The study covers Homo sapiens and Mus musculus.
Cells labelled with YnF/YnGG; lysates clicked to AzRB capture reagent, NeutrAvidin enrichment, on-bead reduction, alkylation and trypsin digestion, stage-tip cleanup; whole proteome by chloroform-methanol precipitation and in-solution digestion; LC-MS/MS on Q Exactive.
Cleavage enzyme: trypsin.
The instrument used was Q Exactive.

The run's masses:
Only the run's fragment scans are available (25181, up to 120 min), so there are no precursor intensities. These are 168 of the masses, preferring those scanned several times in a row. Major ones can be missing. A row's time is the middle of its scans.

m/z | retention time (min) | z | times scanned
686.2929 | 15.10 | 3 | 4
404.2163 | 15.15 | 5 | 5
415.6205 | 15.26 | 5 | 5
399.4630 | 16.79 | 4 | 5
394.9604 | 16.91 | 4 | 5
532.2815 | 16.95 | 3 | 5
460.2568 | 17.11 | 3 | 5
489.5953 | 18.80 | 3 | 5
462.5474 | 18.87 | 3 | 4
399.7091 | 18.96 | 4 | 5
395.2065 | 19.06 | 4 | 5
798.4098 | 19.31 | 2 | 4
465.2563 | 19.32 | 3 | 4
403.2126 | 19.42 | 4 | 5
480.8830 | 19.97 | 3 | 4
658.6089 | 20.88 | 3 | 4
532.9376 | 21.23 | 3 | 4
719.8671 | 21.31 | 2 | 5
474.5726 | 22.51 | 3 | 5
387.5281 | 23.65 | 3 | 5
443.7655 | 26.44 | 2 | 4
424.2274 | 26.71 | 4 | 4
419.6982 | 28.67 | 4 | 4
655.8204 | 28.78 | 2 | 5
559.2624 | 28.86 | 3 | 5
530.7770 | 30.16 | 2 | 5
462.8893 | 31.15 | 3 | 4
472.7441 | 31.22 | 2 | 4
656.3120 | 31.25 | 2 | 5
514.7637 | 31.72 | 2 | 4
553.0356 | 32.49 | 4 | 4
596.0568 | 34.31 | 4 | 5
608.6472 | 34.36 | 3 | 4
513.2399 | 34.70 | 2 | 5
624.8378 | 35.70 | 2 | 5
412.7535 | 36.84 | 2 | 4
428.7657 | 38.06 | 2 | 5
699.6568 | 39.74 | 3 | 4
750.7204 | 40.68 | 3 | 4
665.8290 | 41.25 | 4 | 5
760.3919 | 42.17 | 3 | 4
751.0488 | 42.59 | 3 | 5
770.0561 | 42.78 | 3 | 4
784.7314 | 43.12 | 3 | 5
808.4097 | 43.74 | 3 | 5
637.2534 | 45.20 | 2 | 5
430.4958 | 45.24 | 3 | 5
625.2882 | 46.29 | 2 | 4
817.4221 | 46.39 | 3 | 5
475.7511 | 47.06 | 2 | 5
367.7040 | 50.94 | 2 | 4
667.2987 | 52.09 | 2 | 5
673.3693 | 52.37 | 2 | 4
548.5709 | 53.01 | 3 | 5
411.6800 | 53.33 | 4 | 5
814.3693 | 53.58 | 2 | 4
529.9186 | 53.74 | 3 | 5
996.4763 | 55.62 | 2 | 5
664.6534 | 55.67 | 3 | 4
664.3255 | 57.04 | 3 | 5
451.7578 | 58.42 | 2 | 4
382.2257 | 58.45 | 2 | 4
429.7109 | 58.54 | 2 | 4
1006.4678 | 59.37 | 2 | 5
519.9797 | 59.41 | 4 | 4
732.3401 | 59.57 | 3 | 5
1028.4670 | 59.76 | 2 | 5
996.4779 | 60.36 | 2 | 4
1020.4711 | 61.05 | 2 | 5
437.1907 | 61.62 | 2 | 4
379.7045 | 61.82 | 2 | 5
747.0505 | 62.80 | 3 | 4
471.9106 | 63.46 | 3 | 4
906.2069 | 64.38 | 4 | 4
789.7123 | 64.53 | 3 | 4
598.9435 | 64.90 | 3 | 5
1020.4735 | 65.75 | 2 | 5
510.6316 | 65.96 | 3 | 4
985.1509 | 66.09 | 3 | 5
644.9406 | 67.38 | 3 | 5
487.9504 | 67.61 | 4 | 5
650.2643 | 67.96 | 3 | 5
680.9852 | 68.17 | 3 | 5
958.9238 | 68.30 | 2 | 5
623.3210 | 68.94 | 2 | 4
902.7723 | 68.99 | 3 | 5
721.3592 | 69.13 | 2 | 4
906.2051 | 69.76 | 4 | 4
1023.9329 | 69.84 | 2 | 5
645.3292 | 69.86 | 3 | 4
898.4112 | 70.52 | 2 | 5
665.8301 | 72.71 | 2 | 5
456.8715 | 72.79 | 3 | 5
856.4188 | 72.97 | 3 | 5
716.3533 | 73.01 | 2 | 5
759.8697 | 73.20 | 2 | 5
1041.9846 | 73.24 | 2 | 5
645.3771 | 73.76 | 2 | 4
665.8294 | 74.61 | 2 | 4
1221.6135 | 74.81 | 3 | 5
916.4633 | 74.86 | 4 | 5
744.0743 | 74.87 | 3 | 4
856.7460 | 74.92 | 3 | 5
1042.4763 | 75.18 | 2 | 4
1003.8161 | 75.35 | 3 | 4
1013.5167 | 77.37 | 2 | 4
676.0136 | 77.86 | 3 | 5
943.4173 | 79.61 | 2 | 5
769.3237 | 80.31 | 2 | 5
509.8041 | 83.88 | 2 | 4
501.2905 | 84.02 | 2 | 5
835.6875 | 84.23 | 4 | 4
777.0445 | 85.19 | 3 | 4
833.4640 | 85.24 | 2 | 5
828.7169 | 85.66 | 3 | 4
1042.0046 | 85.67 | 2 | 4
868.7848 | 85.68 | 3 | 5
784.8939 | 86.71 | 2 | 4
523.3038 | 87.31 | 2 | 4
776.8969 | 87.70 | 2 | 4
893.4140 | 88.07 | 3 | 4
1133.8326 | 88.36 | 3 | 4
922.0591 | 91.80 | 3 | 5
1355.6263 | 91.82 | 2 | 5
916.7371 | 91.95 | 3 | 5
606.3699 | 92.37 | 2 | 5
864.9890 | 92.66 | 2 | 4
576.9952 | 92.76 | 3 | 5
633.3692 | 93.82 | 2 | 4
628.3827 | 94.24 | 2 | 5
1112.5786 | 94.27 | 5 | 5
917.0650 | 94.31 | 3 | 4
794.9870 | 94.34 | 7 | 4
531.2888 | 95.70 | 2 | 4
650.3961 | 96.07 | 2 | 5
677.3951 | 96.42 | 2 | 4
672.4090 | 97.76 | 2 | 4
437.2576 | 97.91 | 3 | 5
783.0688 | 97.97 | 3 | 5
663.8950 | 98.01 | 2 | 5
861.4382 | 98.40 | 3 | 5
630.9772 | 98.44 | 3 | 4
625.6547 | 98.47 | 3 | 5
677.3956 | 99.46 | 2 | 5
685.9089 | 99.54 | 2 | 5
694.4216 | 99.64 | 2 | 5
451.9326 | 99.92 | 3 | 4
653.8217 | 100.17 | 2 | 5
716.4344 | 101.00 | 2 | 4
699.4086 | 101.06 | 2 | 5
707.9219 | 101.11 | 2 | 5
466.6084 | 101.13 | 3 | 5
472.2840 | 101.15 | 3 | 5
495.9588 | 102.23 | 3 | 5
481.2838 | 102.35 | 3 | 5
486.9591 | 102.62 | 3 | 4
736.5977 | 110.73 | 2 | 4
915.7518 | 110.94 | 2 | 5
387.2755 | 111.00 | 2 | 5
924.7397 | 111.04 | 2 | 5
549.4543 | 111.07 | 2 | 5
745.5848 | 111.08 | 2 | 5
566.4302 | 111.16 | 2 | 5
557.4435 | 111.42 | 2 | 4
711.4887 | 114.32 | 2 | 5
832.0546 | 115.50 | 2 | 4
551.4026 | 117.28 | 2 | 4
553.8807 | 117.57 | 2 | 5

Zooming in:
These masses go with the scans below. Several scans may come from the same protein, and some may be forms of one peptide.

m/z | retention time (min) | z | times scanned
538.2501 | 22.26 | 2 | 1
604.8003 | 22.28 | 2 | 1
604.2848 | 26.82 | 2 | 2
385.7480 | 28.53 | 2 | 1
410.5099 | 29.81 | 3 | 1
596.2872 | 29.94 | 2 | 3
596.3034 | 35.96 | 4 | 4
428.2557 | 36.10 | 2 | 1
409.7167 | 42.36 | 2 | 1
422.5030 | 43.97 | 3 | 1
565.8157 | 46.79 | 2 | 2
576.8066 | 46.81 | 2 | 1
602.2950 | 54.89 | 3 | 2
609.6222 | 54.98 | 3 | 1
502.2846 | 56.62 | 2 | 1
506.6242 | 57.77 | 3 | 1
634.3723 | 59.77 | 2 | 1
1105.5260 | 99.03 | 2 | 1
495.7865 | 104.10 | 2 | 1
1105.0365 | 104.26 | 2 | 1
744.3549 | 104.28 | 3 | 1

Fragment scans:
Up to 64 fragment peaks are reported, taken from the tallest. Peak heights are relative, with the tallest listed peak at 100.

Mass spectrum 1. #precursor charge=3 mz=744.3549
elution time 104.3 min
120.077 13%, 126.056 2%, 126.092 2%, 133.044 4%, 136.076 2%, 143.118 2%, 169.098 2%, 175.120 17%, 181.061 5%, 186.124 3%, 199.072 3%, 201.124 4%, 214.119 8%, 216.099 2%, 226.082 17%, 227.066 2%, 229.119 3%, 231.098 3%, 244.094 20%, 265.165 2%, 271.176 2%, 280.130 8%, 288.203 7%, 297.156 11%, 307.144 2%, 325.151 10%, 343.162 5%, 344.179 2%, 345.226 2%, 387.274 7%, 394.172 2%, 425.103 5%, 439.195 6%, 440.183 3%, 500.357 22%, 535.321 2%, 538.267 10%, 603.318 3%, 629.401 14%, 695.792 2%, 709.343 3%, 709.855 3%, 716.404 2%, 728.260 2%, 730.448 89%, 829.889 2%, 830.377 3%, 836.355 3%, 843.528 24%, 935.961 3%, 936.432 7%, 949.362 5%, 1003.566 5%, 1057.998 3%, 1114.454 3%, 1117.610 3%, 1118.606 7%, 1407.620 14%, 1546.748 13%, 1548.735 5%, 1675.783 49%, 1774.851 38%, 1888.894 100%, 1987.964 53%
Peaks accounted for: Imm-C(cam) = 133.044; y1 = 175.120; internal NV-CO = 186.124; internal VE-CO = 201.124; internal NV = 214.119; a2 = 216.099; b2-H2O = 226.082; b2-NH3 = 227.066; internal VE = 229.119; internal TE = 231.098; b2 = 244.094; y2-NH3 = 271.176; y2 = 288.203; b3-H2O = 325.151; b3 = 343.162; y3 = 387.274; b4-H2O = 439.195; b4-NH3 = 440.183; y4 = 500.357; b5-H2O = 538.267; y5 = 629.401; y6 = 730.448; y13-NH3^2 = 829.889; y7 = 843.528; y15-NH3^2 = 936.432; y8 = 1003.566; b9 = 1114.454; y9 = 1117.610; y12 = 1546.748; y13 = 1675.783; y14 = 1774.851; y15 = 1888.894; y16 = 1987.964
Call: ENVNVEEMFNC[Carbamidomethyl]ITELVLR and a sodium ion in place of a proton (+21.982 Da), position not fixed by the fragments
How sure: 0.90
Not ruled out: none
From: Ras-related protein Rab-35 (RAB35, Q15286)

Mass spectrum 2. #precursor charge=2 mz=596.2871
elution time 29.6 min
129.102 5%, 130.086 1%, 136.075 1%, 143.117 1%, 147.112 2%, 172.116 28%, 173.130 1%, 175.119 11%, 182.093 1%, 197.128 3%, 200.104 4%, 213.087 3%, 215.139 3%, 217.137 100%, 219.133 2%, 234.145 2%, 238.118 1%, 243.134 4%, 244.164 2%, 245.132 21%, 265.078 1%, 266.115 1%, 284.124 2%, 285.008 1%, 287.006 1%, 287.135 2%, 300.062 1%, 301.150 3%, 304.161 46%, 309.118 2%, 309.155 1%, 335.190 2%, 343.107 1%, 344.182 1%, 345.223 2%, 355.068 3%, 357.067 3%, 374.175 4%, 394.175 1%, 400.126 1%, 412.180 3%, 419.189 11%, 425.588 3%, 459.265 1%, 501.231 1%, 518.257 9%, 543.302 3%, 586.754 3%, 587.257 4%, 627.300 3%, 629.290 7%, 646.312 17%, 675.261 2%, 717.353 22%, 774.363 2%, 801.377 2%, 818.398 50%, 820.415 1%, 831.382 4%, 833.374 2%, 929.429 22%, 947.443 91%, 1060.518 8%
Peaks accounted for: y1 = 175.119; internal AQ = 200.104; internal IE-CO = 215.139; a2 = 217.137; internal IE = 243.134; b2 = 245.132; y2-NH3 = 287.135; internal TAQ = 301.150; y2 = 304.161; internal IET = 344.182; b3 = 374.175; y3 = 419.189; y4-NH3 = 501.231; y4 = 518.257; y5-NH3 = 629.290; y5 = 646.312; y6 = 717.353; y7-NH3 = 801.377; y7 = 818.398; y8-H2O = 929.429; y8 = 947.443; y9 = 1060.518
Call: MIETAQVDER
How sure: 0.99
Not ruled out: none
From: Ras-related protein Rab-21 (RAB21, Q9UL25)

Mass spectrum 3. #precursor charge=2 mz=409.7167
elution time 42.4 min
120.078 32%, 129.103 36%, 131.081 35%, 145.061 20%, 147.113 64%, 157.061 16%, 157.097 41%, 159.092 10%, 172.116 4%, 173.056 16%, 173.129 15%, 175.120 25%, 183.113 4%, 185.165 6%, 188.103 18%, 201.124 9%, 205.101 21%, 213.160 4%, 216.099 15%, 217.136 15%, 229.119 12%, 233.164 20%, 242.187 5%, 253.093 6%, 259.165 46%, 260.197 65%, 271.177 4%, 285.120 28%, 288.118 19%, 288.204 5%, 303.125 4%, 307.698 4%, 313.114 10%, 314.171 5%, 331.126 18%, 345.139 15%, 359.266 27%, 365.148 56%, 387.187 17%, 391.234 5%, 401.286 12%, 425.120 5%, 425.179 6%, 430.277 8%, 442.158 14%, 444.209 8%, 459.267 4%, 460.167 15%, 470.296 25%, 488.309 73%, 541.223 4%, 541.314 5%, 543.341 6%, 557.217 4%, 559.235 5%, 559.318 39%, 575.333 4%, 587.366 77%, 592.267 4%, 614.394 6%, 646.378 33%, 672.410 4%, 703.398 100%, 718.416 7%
Peaks accounted for: y1-H2O = 129.103; y1 = 147.113; a2 = 216.099; y2-H2O = 242.187; y2 = 260.197; a3 = 303.125; b3-H2O = 313.114; b3 = 331.126; y3 = 359.266; b4-H2O = 442.158; b4 = 460.167; y4-H2O = 470.296; y4 = 488.309; b5-H2O = 541.223; b5 = 559.235; y5 = 575.333
Call: ENSEVLK
How sure: 0.98
Not ruled out: none
From: Aspartate aminotransferase, mitochondrial (GOT2, P00505)

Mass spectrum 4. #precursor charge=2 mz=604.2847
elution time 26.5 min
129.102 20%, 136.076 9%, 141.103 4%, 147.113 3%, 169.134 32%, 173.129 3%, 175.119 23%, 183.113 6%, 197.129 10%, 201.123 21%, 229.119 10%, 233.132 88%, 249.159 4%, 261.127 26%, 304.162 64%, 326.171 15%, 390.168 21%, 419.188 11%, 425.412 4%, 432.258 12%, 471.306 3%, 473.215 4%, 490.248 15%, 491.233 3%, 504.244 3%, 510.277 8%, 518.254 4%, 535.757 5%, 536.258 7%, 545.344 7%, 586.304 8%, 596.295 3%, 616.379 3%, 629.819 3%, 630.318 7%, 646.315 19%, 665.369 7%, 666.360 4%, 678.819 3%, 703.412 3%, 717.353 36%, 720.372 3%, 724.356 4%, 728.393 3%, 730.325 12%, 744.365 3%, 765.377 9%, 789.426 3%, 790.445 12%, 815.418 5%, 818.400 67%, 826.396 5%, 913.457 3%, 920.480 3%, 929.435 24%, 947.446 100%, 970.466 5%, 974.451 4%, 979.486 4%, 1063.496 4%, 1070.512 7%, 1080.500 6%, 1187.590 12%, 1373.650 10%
Against scan 2, this peptide measures about 16.00 Da heavier. Shared peaks include that scan's y1, y2, y3, y4, y5, y6, y7 and y8. Shifted by that mass: that scan's b2 to 261.127, b3 to 390.168.
Peaks accounted for: y1 = 175.119; b2-CH4SO = 197.129; a2 = 233.132; b2 = 261.127; y2 = 304.162; b3-CH4SO = 326.171; b3 = 390.168; y3 = 419.188; y4 = 518.254; y5 = 646.315; y6 = 717.353; y7 = 818.400; y8-H2O = 929.435; y8 = 947.446
Call: M[Oxidation]IETAQVDER
How sure: 0.99
Not ruled out: none
From: Ras-related protein Rab-21 (RAB21, Q9UL25)

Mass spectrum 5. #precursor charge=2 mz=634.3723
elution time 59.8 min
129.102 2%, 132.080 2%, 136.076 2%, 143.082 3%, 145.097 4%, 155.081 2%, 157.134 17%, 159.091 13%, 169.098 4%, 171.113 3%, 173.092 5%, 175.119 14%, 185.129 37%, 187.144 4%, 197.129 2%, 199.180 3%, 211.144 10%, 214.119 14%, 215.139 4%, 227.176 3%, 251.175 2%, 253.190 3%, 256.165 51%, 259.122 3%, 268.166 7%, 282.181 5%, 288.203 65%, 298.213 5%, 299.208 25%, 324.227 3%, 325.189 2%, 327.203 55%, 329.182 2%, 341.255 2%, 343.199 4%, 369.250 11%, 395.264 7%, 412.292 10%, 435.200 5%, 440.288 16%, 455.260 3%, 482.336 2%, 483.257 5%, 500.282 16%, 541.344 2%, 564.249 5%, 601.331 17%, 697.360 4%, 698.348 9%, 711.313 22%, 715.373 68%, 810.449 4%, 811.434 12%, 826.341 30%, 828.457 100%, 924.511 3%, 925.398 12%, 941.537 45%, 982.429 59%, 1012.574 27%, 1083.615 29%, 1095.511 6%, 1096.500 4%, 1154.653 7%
Peaks accounted for: internal AA = 143.082; a2 = 157.134; y1 = 175.119; b2 = 185.129; internal IL-CO = 199.180; internal AAA = 214.119; internal IL = 227.176; b3 = 256.165; y2 = 288.203; internal AIL = 298.213; a4 = 299.208; b4 = 327.203; internal LNT = 329.182; internal AAIL = 369.250; a5 = 412.292; b5 = 440.288; y4-NH3 = 483.257; y4 = 500.282; y5 = 601.331; y6-H2O = 697.360; y6-NH3 = 698.348; y6 = 715.373; y7-H2O = 810.449; y7-NH3 = 811.434; y7 = 828.457; y8-NH3 = 924.511; y8 = 941.537; y9 = 1012.574; y10 = 1083.615; y11 = 1154.653
Call: IAAAILNTPDLR
How sure: 0.99
Not ruled out: none
From: Aspartate aminotransferase, mitochondrial (GOT2, P00505)
Apparently also in the isolation window: ATIGVDFEMER (2+, m/z 634.30): b2 = 173.092; b4 = 343.199; y3 = 435.200; y5 = 711.313; y6 = 826.341; y8 = 982.429; y9 = 1095.511

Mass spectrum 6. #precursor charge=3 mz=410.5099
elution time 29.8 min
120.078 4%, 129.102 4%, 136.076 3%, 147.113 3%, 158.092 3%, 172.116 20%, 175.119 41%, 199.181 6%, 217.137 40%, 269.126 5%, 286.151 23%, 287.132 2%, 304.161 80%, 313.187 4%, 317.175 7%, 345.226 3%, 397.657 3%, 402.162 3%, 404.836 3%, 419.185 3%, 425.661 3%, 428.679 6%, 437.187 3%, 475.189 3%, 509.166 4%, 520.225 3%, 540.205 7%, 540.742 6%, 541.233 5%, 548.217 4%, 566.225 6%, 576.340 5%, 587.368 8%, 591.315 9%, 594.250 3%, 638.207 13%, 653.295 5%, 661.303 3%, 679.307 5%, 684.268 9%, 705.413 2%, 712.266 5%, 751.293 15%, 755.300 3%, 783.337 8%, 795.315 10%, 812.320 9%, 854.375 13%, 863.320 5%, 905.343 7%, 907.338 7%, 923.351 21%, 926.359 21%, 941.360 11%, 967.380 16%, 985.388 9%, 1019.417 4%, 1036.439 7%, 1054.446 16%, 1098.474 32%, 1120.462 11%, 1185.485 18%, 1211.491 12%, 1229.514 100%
Peaks accounted for: no ion series assigned
Call: unassigned

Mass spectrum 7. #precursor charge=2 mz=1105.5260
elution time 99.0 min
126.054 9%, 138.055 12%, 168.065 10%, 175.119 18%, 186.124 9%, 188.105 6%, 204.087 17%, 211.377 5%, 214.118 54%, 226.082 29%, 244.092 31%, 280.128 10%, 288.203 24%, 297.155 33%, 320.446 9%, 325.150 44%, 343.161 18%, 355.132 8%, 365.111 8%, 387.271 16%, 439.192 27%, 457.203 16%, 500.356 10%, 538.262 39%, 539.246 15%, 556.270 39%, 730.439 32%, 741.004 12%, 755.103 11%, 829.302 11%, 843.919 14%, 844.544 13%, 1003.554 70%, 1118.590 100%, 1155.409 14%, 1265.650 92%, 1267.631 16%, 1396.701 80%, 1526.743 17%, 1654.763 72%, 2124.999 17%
Compared with scan 1, the neutral mass is about 21.01 Da lighter. Shared peaks include scan 1's b2, b3, y1, y2, y3, y4, y6 and y8. Shifted by that mass: scan 1's y13 to 1654.763.
Peaks accounted for: y1 = 175.119; internal NV-CO = 186.124; internal NV = 214.118; b2-H2O = 226.082; b2 = 244.092; y2 = 288.203; b3-H2O = 325.150; b3 = 343.161; y3 = 387.271; b4-H2O = 439.192; b4 = 457.203; y4 = 500.356; b5-H2O = 538.262; b5-NH3 = 539.246; b5 = 556.270; y6 = 730.439; y8 = 1003.554; y9 = 1118.590; y10 = 1265.650; y11 = 1396.701; y13 = 1654.763
Call: ENVNVEEMFN[Deamidated]C[Carbamidomethyl]ITELVLR
How sure: 0.99
Not ruled out: none
From: Ras-related protein Rab-35 (RAB35, Q15286)

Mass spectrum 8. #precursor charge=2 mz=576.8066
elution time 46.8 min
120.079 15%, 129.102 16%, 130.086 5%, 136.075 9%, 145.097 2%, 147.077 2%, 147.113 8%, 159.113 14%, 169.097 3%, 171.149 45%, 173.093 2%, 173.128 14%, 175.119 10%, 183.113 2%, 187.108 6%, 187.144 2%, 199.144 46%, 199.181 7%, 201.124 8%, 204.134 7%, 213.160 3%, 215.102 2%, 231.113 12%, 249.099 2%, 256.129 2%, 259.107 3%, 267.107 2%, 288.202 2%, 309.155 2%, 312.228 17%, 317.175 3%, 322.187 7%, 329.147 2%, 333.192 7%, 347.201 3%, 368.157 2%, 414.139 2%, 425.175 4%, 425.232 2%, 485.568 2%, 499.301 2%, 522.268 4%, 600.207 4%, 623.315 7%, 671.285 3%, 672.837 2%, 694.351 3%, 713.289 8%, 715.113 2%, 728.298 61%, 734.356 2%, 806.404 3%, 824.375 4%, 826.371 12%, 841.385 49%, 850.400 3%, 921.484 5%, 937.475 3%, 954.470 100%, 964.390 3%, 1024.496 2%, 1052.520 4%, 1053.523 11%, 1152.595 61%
Peaks accounted for: y1-H2O = 129.102; y1-NH3 = 130.086; y1 = 147.113; a2 = 171.149; y2-NH3 = 187.108; b2 = 199.144; y2 = 204.134; internal VL = 213.160; b3 = 312.228; y6 = 671.285; y7 = 728.298; y8 = 841.385; y9 = 954.470
Call: VVLLGEGC[Carbamidomethyl]VGK + a sodium ion in place of a proton (+21.982 Da) (site open)
How sure: 0.90
Not ruled out: none
From: Ras-related protein Rab-21 (RAB21, Q9UL25)

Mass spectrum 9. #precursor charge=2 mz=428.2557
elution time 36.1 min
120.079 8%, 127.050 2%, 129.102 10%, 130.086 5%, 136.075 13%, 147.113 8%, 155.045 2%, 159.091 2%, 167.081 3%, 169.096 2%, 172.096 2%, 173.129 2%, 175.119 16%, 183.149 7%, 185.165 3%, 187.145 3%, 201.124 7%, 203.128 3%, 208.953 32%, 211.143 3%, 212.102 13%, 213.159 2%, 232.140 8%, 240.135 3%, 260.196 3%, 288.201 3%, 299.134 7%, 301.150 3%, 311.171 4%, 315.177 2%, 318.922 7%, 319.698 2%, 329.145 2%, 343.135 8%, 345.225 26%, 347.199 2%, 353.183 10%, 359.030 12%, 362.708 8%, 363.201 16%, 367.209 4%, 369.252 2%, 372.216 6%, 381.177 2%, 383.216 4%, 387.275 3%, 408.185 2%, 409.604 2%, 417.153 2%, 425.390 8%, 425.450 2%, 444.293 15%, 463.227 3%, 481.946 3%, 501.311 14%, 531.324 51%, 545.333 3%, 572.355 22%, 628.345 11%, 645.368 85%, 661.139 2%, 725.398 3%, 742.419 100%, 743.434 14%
Peaks accounted for: y1 = 175.119; a2 = 183.149; internal VL-CO = 185.165; b2 = 211.143; internal PN = 212.102; internal VL = 213.159; y2 = 232.140; internal PNS = 299.134; internal NSV = 301.150; y3 = 345.225; y7-H2O^2 = 362.708; y7-NH3^2 = 363.201; y4 = 444.293; y5 = 531.324; y6-NH3 = 628.345; y6 = 645.368; y7-NH3 = 725.398; y7 = 742.419
Call: LPNSVLGR
How sure: 0.99
Not ruled out: none
From: EH domain-containing protein 2 (EHD2, Q9NZN4)

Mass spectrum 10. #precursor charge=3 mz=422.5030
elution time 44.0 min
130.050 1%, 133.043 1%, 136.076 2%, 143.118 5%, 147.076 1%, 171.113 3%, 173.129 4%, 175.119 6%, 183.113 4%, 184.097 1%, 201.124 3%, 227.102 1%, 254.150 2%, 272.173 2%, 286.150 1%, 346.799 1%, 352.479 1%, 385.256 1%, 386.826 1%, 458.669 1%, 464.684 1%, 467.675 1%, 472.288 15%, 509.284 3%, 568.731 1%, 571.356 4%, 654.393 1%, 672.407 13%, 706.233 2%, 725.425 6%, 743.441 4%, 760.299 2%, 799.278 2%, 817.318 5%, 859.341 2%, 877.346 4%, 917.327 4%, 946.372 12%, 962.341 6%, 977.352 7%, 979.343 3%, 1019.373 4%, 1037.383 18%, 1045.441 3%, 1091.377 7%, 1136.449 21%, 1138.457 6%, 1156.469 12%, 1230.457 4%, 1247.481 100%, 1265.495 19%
Peaks accounted for: no ion series assigned
Call: unassigned

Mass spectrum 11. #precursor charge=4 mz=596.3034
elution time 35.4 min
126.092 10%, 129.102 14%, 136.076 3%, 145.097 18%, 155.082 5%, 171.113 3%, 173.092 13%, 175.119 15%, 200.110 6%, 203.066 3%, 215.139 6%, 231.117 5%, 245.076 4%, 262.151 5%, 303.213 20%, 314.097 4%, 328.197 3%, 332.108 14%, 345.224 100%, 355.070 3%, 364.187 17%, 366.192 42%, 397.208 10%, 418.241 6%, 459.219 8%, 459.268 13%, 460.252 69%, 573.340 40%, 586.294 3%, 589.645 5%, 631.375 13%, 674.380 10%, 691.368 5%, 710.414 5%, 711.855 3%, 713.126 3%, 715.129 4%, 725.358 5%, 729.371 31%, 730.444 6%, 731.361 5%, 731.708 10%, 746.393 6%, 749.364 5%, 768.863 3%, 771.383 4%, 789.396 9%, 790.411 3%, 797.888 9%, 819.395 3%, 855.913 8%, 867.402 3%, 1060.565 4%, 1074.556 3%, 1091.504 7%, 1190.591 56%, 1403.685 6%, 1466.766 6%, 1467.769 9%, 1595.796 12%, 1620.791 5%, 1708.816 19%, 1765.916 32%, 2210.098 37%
Peaks accounted for: no ion series assigned
Call: unidentified

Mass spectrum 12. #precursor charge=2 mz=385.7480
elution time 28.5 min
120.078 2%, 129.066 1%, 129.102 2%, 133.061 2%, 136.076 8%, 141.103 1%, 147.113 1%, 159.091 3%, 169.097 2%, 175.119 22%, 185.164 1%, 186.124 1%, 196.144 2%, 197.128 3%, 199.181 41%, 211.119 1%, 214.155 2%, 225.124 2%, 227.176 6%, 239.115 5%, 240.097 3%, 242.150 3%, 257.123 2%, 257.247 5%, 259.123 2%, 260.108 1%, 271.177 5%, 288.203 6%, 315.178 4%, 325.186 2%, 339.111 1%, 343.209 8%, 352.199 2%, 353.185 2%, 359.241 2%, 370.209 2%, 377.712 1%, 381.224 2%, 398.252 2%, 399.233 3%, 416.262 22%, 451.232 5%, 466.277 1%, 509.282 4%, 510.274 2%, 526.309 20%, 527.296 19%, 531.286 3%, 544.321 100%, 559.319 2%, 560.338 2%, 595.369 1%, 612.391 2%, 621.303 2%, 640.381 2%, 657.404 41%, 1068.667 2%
Peaks accounted for: y1 = 175.119; a2 = 199.181; b2 = 227.176; internal ANA = 257.123; y2-NH3 = 271.177; y2 = 288.203; y3 = 359.241; internal IANA = 370.209; y5-NH3 = 527.296; y5 = 544.321; y6-NH3 = 640.381; y6 = 657.404
Call: LIANAIR
How sure: 0.60
Not ruled out: LLQVAAR, probability 0.35
The evidence is split between these peptides.
From: [F-actin]-monooxygenase MICAL2 (MICAL2, O94851), if the peptide is right

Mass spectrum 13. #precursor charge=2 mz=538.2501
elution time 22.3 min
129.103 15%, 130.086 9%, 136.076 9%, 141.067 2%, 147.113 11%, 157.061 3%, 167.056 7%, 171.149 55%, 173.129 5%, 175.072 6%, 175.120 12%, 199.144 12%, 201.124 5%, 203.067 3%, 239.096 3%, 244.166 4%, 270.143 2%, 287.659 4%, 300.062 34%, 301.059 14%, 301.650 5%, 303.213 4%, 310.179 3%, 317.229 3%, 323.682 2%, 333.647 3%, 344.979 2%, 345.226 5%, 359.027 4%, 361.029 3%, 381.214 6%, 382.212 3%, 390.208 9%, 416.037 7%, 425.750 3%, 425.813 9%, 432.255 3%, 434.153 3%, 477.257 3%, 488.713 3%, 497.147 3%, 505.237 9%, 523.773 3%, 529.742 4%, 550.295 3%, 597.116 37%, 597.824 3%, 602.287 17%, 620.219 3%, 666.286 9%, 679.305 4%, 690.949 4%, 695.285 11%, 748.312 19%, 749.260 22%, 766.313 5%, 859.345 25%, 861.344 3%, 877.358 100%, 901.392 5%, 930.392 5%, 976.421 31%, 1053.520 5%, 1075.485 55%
Peaks accounted for: y1-H2O = 129.103; y1-NH3 = 130.086; Imm-Y = 136.076; y1 = 147.113; a2 = 171.149; b2 = 199.144; y2 = 310.179; y3 = 381.214; y8^2 = 488.713; internal ETE[Cation:Na]D = 497.147; p-NH3^2 = 529.742; b6 = 695.285; y6 = 748.312; b7 = 766.313; y7-H2O = 859.345; y7 = 877.358; y8 = 976.421
Call: VVETEDAYK, carrying a sodium ion in place of a proton (+21.982 Da) at an undetermined site
How sure: 0.90
Not ruled out: none
From: Ras-related protein Rab-35 (RAB35, Q15286)

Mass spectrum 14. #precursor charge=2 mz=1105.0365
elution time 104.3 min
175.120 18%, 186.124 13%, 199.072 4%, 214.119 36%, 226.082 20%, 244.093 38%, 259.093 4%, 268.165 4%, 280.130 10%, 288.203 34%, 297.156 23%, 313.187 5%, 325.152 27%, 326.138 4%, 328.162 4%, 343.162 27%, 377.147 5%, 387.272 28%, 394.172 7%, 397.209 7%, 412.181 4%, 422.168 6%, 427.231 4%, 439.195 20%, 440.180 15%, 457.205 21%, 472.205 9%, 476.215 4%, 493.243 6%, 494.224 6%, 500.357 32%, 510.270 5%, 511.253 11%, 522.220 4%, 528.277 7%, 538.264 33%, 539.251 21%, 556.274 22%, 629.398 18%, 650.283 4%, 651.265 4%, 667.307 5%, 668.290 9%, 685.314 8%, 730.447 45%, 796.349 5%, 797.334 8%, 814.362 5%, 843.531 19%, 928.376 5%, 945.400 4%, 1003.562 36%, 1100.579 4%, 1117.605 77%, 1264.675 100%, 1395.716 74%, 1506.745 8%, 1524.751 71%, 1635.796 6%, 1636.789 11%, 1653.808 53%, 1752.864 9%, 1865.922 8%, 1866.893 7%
Relative to scan 7, this peptide measures about 0.98 Da lighter. Recurring here: scan 7's b4, b5, y1, y2, y3, y4, y6 and y8. Shifted by that mass: scan 7's y9 to 1117.605, y10 to 1264.675, y11 to 1395.716, y13 to 1653.808.
Peaks accounted for: y1 = 175.120; internal NV-CO = 186.124; internal NV = 214.119; b2-H2O = 226.082; b2 = 244.093; internal EE = 259.093; y2 = 288.203; internal VNV = 313.187; b3-H2O = 325.152; b3-NH3 = 326.138; internal NVN = 328.162; b3 = 343.162; y3 = 387.272; internal NVNV = 427.231; b4-H2O = 439.195; b4-NH3 = 440.180; b4 = 457.205; internal NVEE = 472.205; y4 = 500.357; a5 = 528.277; b5-H2O = 538.264; b5-NH3 = 539.251; b5 = 556.274; y5 = 629.398; b6-H2O = 667.307; b6-NH3 = 668.290; b6 = 685.314; y6 = 730.447; b7-H2O = 796.349; b7-NH3 = 797.334; b7 = 814.362; y7 = 843.531; b8-NH3 = 928.376; b8 = 945.400; y8 = 1003.562; y9-NH3 = 1100.579; y9 = 1117.605; y10 = 1264.675; y11 = 1395.716; y12-H2O = 1506.745; y12 = 1524.751; y13-H2O = 1635.796; y13-H2O 13C = 1636.789; y13 = 1653.808; y14 = 1752.864
Call: ENVNVEEMFNC[Carbamidomethyl]ITELVLR
How sure: 0.99
Not ruled out: none
From: Ras-related protein Rab-35 (RAB35, Q15286)

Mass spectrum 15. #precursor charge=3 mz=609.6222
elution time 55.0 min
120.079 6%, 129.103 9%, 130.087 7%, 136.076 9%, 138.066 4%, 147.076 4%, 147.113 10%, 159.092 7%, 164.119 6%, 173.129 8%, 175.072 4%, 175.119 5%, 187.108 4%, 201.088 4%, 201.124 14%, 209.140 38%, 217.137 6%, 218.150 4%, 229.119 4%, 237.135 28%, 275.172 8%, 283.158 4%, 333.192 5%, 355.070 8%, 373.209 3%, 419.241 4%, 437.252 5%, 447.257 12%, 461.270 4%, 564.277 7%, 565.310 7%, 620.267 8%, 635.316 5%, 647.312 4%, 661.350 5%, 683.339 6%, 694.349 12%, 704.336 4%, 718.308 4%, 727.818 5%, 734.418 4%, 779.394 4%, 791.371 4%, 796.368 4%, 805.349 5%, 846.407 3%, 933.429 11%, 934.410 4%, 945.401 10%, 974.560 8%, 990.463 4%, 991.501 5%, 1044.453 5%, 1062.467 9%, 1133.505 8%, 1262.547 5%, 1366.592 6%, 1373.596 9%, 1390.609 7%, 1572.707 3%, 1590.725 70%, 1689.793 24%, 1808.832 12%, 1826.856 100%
Peaks accounted for: y1-H2O = 129.103; y1-NH3 = 130.087; Imm-Y = 136.076; y1 = 147.113; internal VS = 187.108; internal EA = 201.088; y2-NH3 = 201.124; a2 = 209.140; y2 = 218.150; b2 = 237.135; y3 = 275.172; b5^2 = 283.158; b4-H2O = 419.241; b4 = 437.252; y5 = 461.270; b5 = 565.310; y7 = 683.339; b6 = 694.349; b13-H2O^2 = 718.308; b15^2 = 805.349; y8 = 846.407; y9 = 933.429; y10-H2O = 1044.453; y10 = 1062.467; y11 = 1133.505; y12 = 1262.547; b12 = 1366.592; y13-NH3 = 1373.596; y13 = 1390.609; y15-H2O = 1572.707; y15 = 1590.725; y16 = 1689.793; p = 1826.856
Call: HVSIQEAESYAESVGAK with a sodium ion in place of a proton (+21.982 Da) (unlocalised)
How sure: 0.90
Not ruled out: none
From: Ras-related protein Rab-21 (RAB21, Q9UL25)

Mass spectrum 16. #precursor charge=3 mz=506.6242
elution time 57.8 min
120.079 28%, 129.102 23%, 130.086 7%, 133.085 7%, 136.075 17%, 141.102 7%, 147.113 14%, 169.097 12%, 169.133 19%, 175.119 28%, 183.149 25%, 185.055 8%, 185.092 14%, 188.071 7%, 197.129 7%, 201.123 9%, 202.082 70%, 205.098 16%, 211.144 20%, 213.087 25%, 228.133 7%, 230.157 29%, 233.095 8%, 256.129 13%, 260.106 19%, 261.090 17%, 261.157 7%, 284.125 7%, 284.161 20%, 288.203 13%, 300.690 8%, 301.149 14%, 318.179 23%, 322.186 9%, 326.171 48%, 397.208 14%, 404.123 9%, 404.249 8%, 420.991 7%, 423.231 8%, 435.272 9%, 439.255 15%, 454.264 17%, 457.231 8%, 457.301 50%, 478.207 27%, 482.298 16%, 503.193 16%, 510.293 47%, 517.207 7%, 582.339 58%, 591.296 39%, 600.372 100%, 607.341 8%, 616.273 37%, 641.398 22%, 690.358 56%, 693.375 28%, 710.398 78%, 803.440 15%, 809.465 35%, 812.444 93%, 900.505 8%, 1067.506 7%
Peaks accounted for: y1-H2O = 129.102; y1-NH3 = 130.086; a2 = 141.102; y1 = 147.113; b2 = 169.097; y5^2 = 300.690; internal PLD = 326.171; b4 = 397.208; y3 = 404.249; internal PLDI = 439.255; internal PVKE = 454.264; a5 = 482.298; b5 = 510.293; y5 = 600.372; b6 = 607.341; y7 = 812.444
Call: APLDIPVPDPVKEK
How sure: 0.99
Not ruled out: none
From: Proteasome activator complex subunit 1 (PSME1, Q06323)

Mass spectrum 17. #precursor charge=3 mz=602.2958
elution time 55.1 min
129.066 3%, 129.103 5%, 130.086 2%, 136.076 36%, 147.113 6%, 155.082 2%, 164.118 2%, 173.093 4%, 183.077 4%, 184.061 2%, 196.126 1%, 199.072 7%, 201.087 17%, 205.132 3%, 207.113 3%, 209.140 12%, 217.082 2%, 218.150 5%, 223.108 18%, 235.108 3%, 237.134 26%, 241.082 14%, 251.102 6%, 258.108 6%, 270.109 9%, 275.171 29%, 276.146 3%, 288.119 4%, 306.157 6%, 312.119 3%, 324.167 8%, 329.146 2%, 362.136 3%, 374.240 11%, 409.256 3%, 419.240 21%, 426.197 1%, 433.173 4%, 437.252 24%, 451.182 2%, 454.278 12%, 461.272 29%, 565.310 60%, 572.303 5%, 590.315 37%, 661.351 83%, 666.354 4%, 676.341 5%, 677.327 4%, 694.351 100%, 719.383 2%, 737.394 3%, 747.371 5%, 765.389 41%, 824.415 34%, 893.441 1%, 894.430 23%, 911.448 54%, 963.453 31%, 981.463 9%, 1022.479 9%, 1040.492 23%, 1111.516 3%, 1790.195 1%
Relative to scan 15, this peptide measures about 21.98 Da lighter. Recurring here: scan 15's b2, b4, b5, b6, y1, y2, y3 and y5. Shifted by that mass: that scan's y7 to 661.351, y8 to 824.415, y9 to 911.448, y10 to 1040.492.
Peaks accounted for: internal GA = 129.066; y1-H2O = 129.103; y1-NH3 = 130.086; Imm-Y = 136.076; y1 = 147.113; internal EA-CO = 173.093; internal EA-H2O = 183.077; internal ES-H2O = 199.072; internal EA = 201.087; internal YA-CO = 207.113; a2 = 209.140; internal ES = 217.082; y2 = 218.150; internal SY-CO = 223.108; internal YA = 235.108; b2 = 237.134; internal SY = 251.102; internal QE = 258.108; internal AES-H2O = 270.109; y3 = 275.171; internal AES = 288.119; b3-H2O = 306.157; b3 = 324.167; internal QEA = 329.146; y4 = 374.240; a4 = 409.256; b4-H2O = 419.240; b4 = 437.252; internal AESY = 451.182; y5 = 461.272; b5 = 565.310; y6-H2O = 572.303; y6 = 590.315; y7 = 661.351; a6 = 666.354; b6-H2O = 676.341; b6-NH3 = 677.327; b6 = 694.351; a7 = 737.394; b7 = 765.389; y8 = 824.415; y9-H2O = 893.441; b8 = 894.430; y9 = 911.448; b9-H2O = 963.453; b9 = 981.463; y10-H2O = 1022.479; y10 = 1040.492
Call: HVSIQEAESYAESVGAK
How sure: 0.99
Not ruled out: none
From: Ras-related protein Rab-21 (RAB21, Q9UL25)

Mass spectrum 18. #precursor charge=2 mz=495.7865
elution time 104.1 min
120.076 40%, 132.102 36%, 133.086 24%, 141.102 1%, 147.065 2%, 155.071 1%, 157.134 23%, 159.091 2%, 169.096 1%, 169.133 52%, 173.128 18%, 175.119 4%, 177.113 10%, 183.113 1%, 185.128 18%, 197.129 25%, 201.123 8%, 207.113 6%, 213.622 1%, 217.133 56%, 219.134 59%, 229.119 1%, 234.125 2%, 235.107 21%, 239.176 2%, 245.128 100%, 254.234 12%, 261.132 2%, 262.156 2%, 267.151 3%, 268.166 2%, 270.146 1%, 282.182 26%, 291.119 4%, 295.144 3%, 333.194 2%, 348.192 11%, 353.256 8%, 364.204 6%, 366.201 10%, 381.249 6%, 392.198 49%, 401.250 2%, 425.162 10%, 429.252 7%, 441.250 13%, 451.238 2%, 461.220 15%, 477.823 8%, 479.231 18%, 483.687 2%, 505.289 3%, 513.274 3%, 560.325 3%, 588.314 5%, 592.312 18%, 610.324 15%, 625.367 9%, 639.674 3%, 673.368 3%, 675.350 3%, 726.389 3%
Peaks accounted for: y1 = 132.102; a2 = 157.134; b2 = 185.128; y2-H2O = 201.123; y2 = 219.134; internal APV = 268.166; b3 = 282.182; y3-H2O = 348.192; a4 = 353.256; y3 = 366.201; b4 = 381.249; internal PFF = 392.198; internal PVPF = 441.250; internal PFFS = 479.231; y4 = 513.274; internal PVPFF = 588.314; y5-H2O = 592.312; y5 = 610.324; b6 = 625.367; internal PVPFFS = 675.350
Call: LAPVPFFSL
How sure: 0.99
Not ruled out: none
From: Adenine phosphoribosyltransferase (APRT, P07741)

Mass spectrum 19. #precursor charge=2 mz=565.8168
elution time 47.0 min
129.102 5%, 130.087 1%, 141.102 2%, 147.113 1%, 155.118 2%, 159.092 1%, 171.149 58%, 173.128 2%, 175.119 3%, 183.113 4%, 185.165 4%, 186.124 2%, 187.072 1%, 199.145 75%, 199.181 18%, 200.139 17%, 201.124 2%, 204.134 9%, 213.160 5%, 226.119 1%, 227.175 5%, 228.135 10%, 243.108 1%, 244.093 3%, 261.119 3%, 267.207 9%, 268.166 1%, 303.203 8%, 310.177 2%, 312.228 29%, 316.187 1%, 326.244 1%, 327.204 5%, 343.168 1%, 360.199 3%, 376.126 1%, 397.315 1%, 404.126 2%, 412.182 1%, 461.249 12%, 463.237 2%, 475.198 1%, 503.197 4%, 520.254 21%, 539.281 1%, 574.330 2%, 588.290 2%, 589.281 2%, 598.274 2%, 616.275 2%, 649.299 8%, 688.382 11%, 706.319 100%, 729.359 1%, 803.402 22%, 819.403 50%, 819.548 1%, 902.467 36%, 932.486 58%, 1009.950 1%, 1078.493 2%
Relative to scan 8, this peptide measures about 21.98 Da lighter. Shared peaks include that scan's b2, b3, y1 and y2. Moved by the same mass: scan 8's y6 to 649.299, y7 to 706.319, y8 to 819.403, y9 to 932.486.
Peaks accounted for: y1-H2O = 129.102; y1-NH3 = 130.087; y1 = 147.113; a2 = 171.149; internal VL-CO = 185.165; y2-H2O = 186.124; internal GE = 187.072; b2 = 199.145; internal LL-CO = 199.181; y2 = 204.134; internal VL = 213.160; internal LL = 227.175; internal GEG = 244.093; y3 = 303.203; b3 = 312.228; internal VLL = 326.244; internal GEGC[Carbamidomethyl] = 404.126; y4 = 463.237; y5 = 520.254; y6 = 649.299; y7 = 706.319; y8 = 819.403; y9 = 932.486
Call: VVLLGEGC[Carbamidomethyl]VGK
How sure: 0.99
Not ruled out: none
From: Ras-related protein Rab-21 (RAB21, Q9UL25)

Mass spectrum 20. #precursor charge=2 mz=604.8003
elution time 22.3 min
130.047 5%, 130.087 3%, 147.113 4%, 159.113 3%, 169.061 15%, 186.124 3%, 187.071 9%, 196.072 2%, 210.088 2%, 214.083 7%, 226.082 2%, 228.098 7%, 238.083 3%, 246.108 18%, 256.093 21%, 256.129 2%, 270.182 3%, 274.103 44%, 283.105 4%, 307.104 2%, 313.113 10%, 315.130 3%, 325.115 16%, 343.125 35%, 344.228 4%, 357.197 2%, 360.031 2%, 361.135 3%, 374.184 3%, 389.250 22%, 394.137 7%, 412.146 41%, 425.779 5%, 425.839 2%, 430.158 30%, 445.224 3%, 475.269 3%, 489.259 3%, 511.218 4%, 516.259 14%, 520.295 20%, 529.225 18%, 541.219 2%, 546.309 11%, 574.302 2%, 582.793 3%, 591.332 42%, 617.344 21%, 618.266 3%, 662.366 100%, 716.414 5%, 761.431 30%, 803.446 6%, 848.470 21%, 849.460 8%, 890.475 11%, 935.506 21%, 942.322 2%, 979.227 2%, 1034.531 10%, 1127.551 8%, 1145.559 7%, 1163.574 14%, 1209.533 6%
Peaks accounted for: y1-NH3 = 130.087; y1 = 147.113; a3 = 246.108; b3-H2O = 256.093; b3 = 274.103; b4-H2O = 343.125; b4 = 361.135; b5-H2O = 430.158; internal DRLM = 516.259; b6-H2O = 529.225; y5 = 662.366; y6 = 761.431; y7 = 848.470; y8 = 935.506
Call: GSESSVDRLMK
How sure: 0.99
Not ruled out: none
From: Coatomer subunit gamma-2 (COPG2, Q9UBF2)

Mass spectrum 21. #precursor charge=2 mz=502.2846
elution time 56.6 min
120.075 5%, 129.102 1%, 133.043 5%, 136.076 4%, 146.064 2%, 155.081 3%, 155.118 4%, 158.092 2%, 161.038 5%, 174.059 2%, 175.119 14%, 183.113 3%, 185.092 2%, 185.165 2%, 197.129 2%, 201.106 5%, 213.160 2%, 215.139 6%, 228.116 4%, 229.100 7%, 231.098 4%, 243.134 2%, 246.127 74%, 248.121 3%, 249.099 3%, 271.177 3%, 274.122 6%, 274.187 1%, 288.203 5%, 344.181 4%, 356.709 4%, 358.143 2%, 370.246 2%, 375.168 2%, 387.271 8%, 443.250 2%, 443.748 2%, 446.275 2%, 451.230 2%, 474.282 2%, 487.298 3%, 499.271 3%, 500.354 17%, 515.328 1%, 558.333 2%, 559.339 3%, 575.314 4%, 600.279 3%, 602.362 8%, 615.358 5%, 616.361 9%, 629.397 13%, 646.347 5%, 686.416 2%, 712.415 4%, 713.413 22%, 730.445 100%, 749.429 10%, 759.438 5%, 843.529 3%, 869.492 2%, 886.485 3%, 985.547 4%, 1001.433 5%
Relative to scan 14, the neutral mass is about 1205.50 Da lighter. Shared peaks include that scan's y1, y2, y3, y4, y5, y6 and y7.
Peaks accounted for: a1 = 133.043; y1-NH3 = 158.092; y1 = 175.119; internal LV-CO = 185.165; internal IT-H2O = 197.129; internal LV = 213.160; internal IT = 215.139; internal TE = 231.098; internal EL = 243.134; a2 = 246.127; y2-NH3 = 271.177; b2 = 274.122; y2 = 288.203; internal ITE = 344.181; y3-NH3 = 370.246; b3 = 375.168; y3 = 387.271; internal TELV = 443.250; y4 = 500.354; y5 = 629.397; y6-NH3 = 713.413; y6 = 730.445; y7 = 843.529
Call: C[Carbamidomethyl]ITELVLR
How sure: 0.99
Not ruled out: none
From: Ras-related protein Rab-35 (RAB35, Q15286)

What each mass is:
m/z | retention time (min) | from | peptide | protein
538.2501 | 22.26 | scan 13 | VVETEDAYK and a sodium ion in place of a proton (+21.982 Da), position not fixed by the fragments | RAB35
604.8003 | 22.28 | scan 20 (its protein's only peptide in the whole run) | GSESSVDRLMK | COPG2 (rests on one peptide)
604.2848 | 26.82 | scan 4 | M[Oxidation]IETAQVDER | RAB21
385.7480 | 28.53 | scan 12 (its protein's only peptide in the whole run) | LIANAIR (uncertain) | MICAL2, if the peptide is right (rests on one peptide)
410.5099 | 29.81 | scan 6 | unknown | -
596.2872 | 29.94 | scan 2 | MIETAQVDER | RAB21
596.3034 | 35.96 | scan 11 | unknown | -
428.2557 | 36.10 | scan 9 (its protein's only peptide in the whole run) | LPNSVLGR | EHD2 (rests on one peptide)
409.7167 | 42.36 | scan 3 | ENSEVLK | GOT2
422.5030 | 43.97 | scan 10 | unknown | -
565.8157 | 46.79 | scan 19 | VVLLGEGC[Carbamidomethyl]VGK | RAB21
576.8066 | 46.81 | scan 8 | VVLLGEGC[Carbamidomethyl]VGK with a sodium ion in place of a proton (+21.982 Da); the site is not settled | RAB21
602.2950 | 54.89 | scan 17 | HVSIQEAESYAESVGAK | RAB21
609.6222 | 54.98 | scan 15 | HVSIQEAESYAESVGAK with a sodium ion in place of a proton (+21.982 Da) (unlocalised) | RAB21
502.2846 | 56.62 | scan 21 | C[Carbamidomethyl]ITELVLR | RAB35
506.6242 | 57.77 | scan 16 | APLDIPVPDPVKEK | PSME1
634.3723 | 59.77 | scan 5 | IAAAILNTPDLR | GOT2
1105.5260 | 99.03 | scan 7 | ENVNVEEMFN[Deamidated]C[Carbamidomethyl]ITELVLR | RAB35
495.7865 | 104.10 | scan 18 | LAPVPFFSL | APRT
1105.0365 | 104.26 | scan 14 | ENVNVEEMFNC[Carbamidomethyl]ITELVLR | RAB35
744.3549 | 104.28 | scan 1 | ENVNVEEMFNC[Carbamidomethyl]ITELVLR and a sodium ion in place of a proton (+21.982 Da), position not fixed by the fragments | RAB35

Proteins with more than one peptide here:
- Scans 1, 7, 13, 14 and 21: 3 peptides of Ras-related protein Rab-35 (RAB35, Q15286). These scans cover residues 129-137 and 153-170 of its 201 residues.
- Scans 2, 4, 8, 15, 17 and 19: 3 peptides of Ras-related protein Rab-21 (RAB21, Q9UL25). These scans cover residues 22-32, 141-157 and 180-189 of its 225 residues.
- Scans 3 and 5: 2 peptides of Aspartate aminotransferase, mitochondrial (GOT2, P00505). These scans cover residues 116-122 and 326-337 of its 430 residues.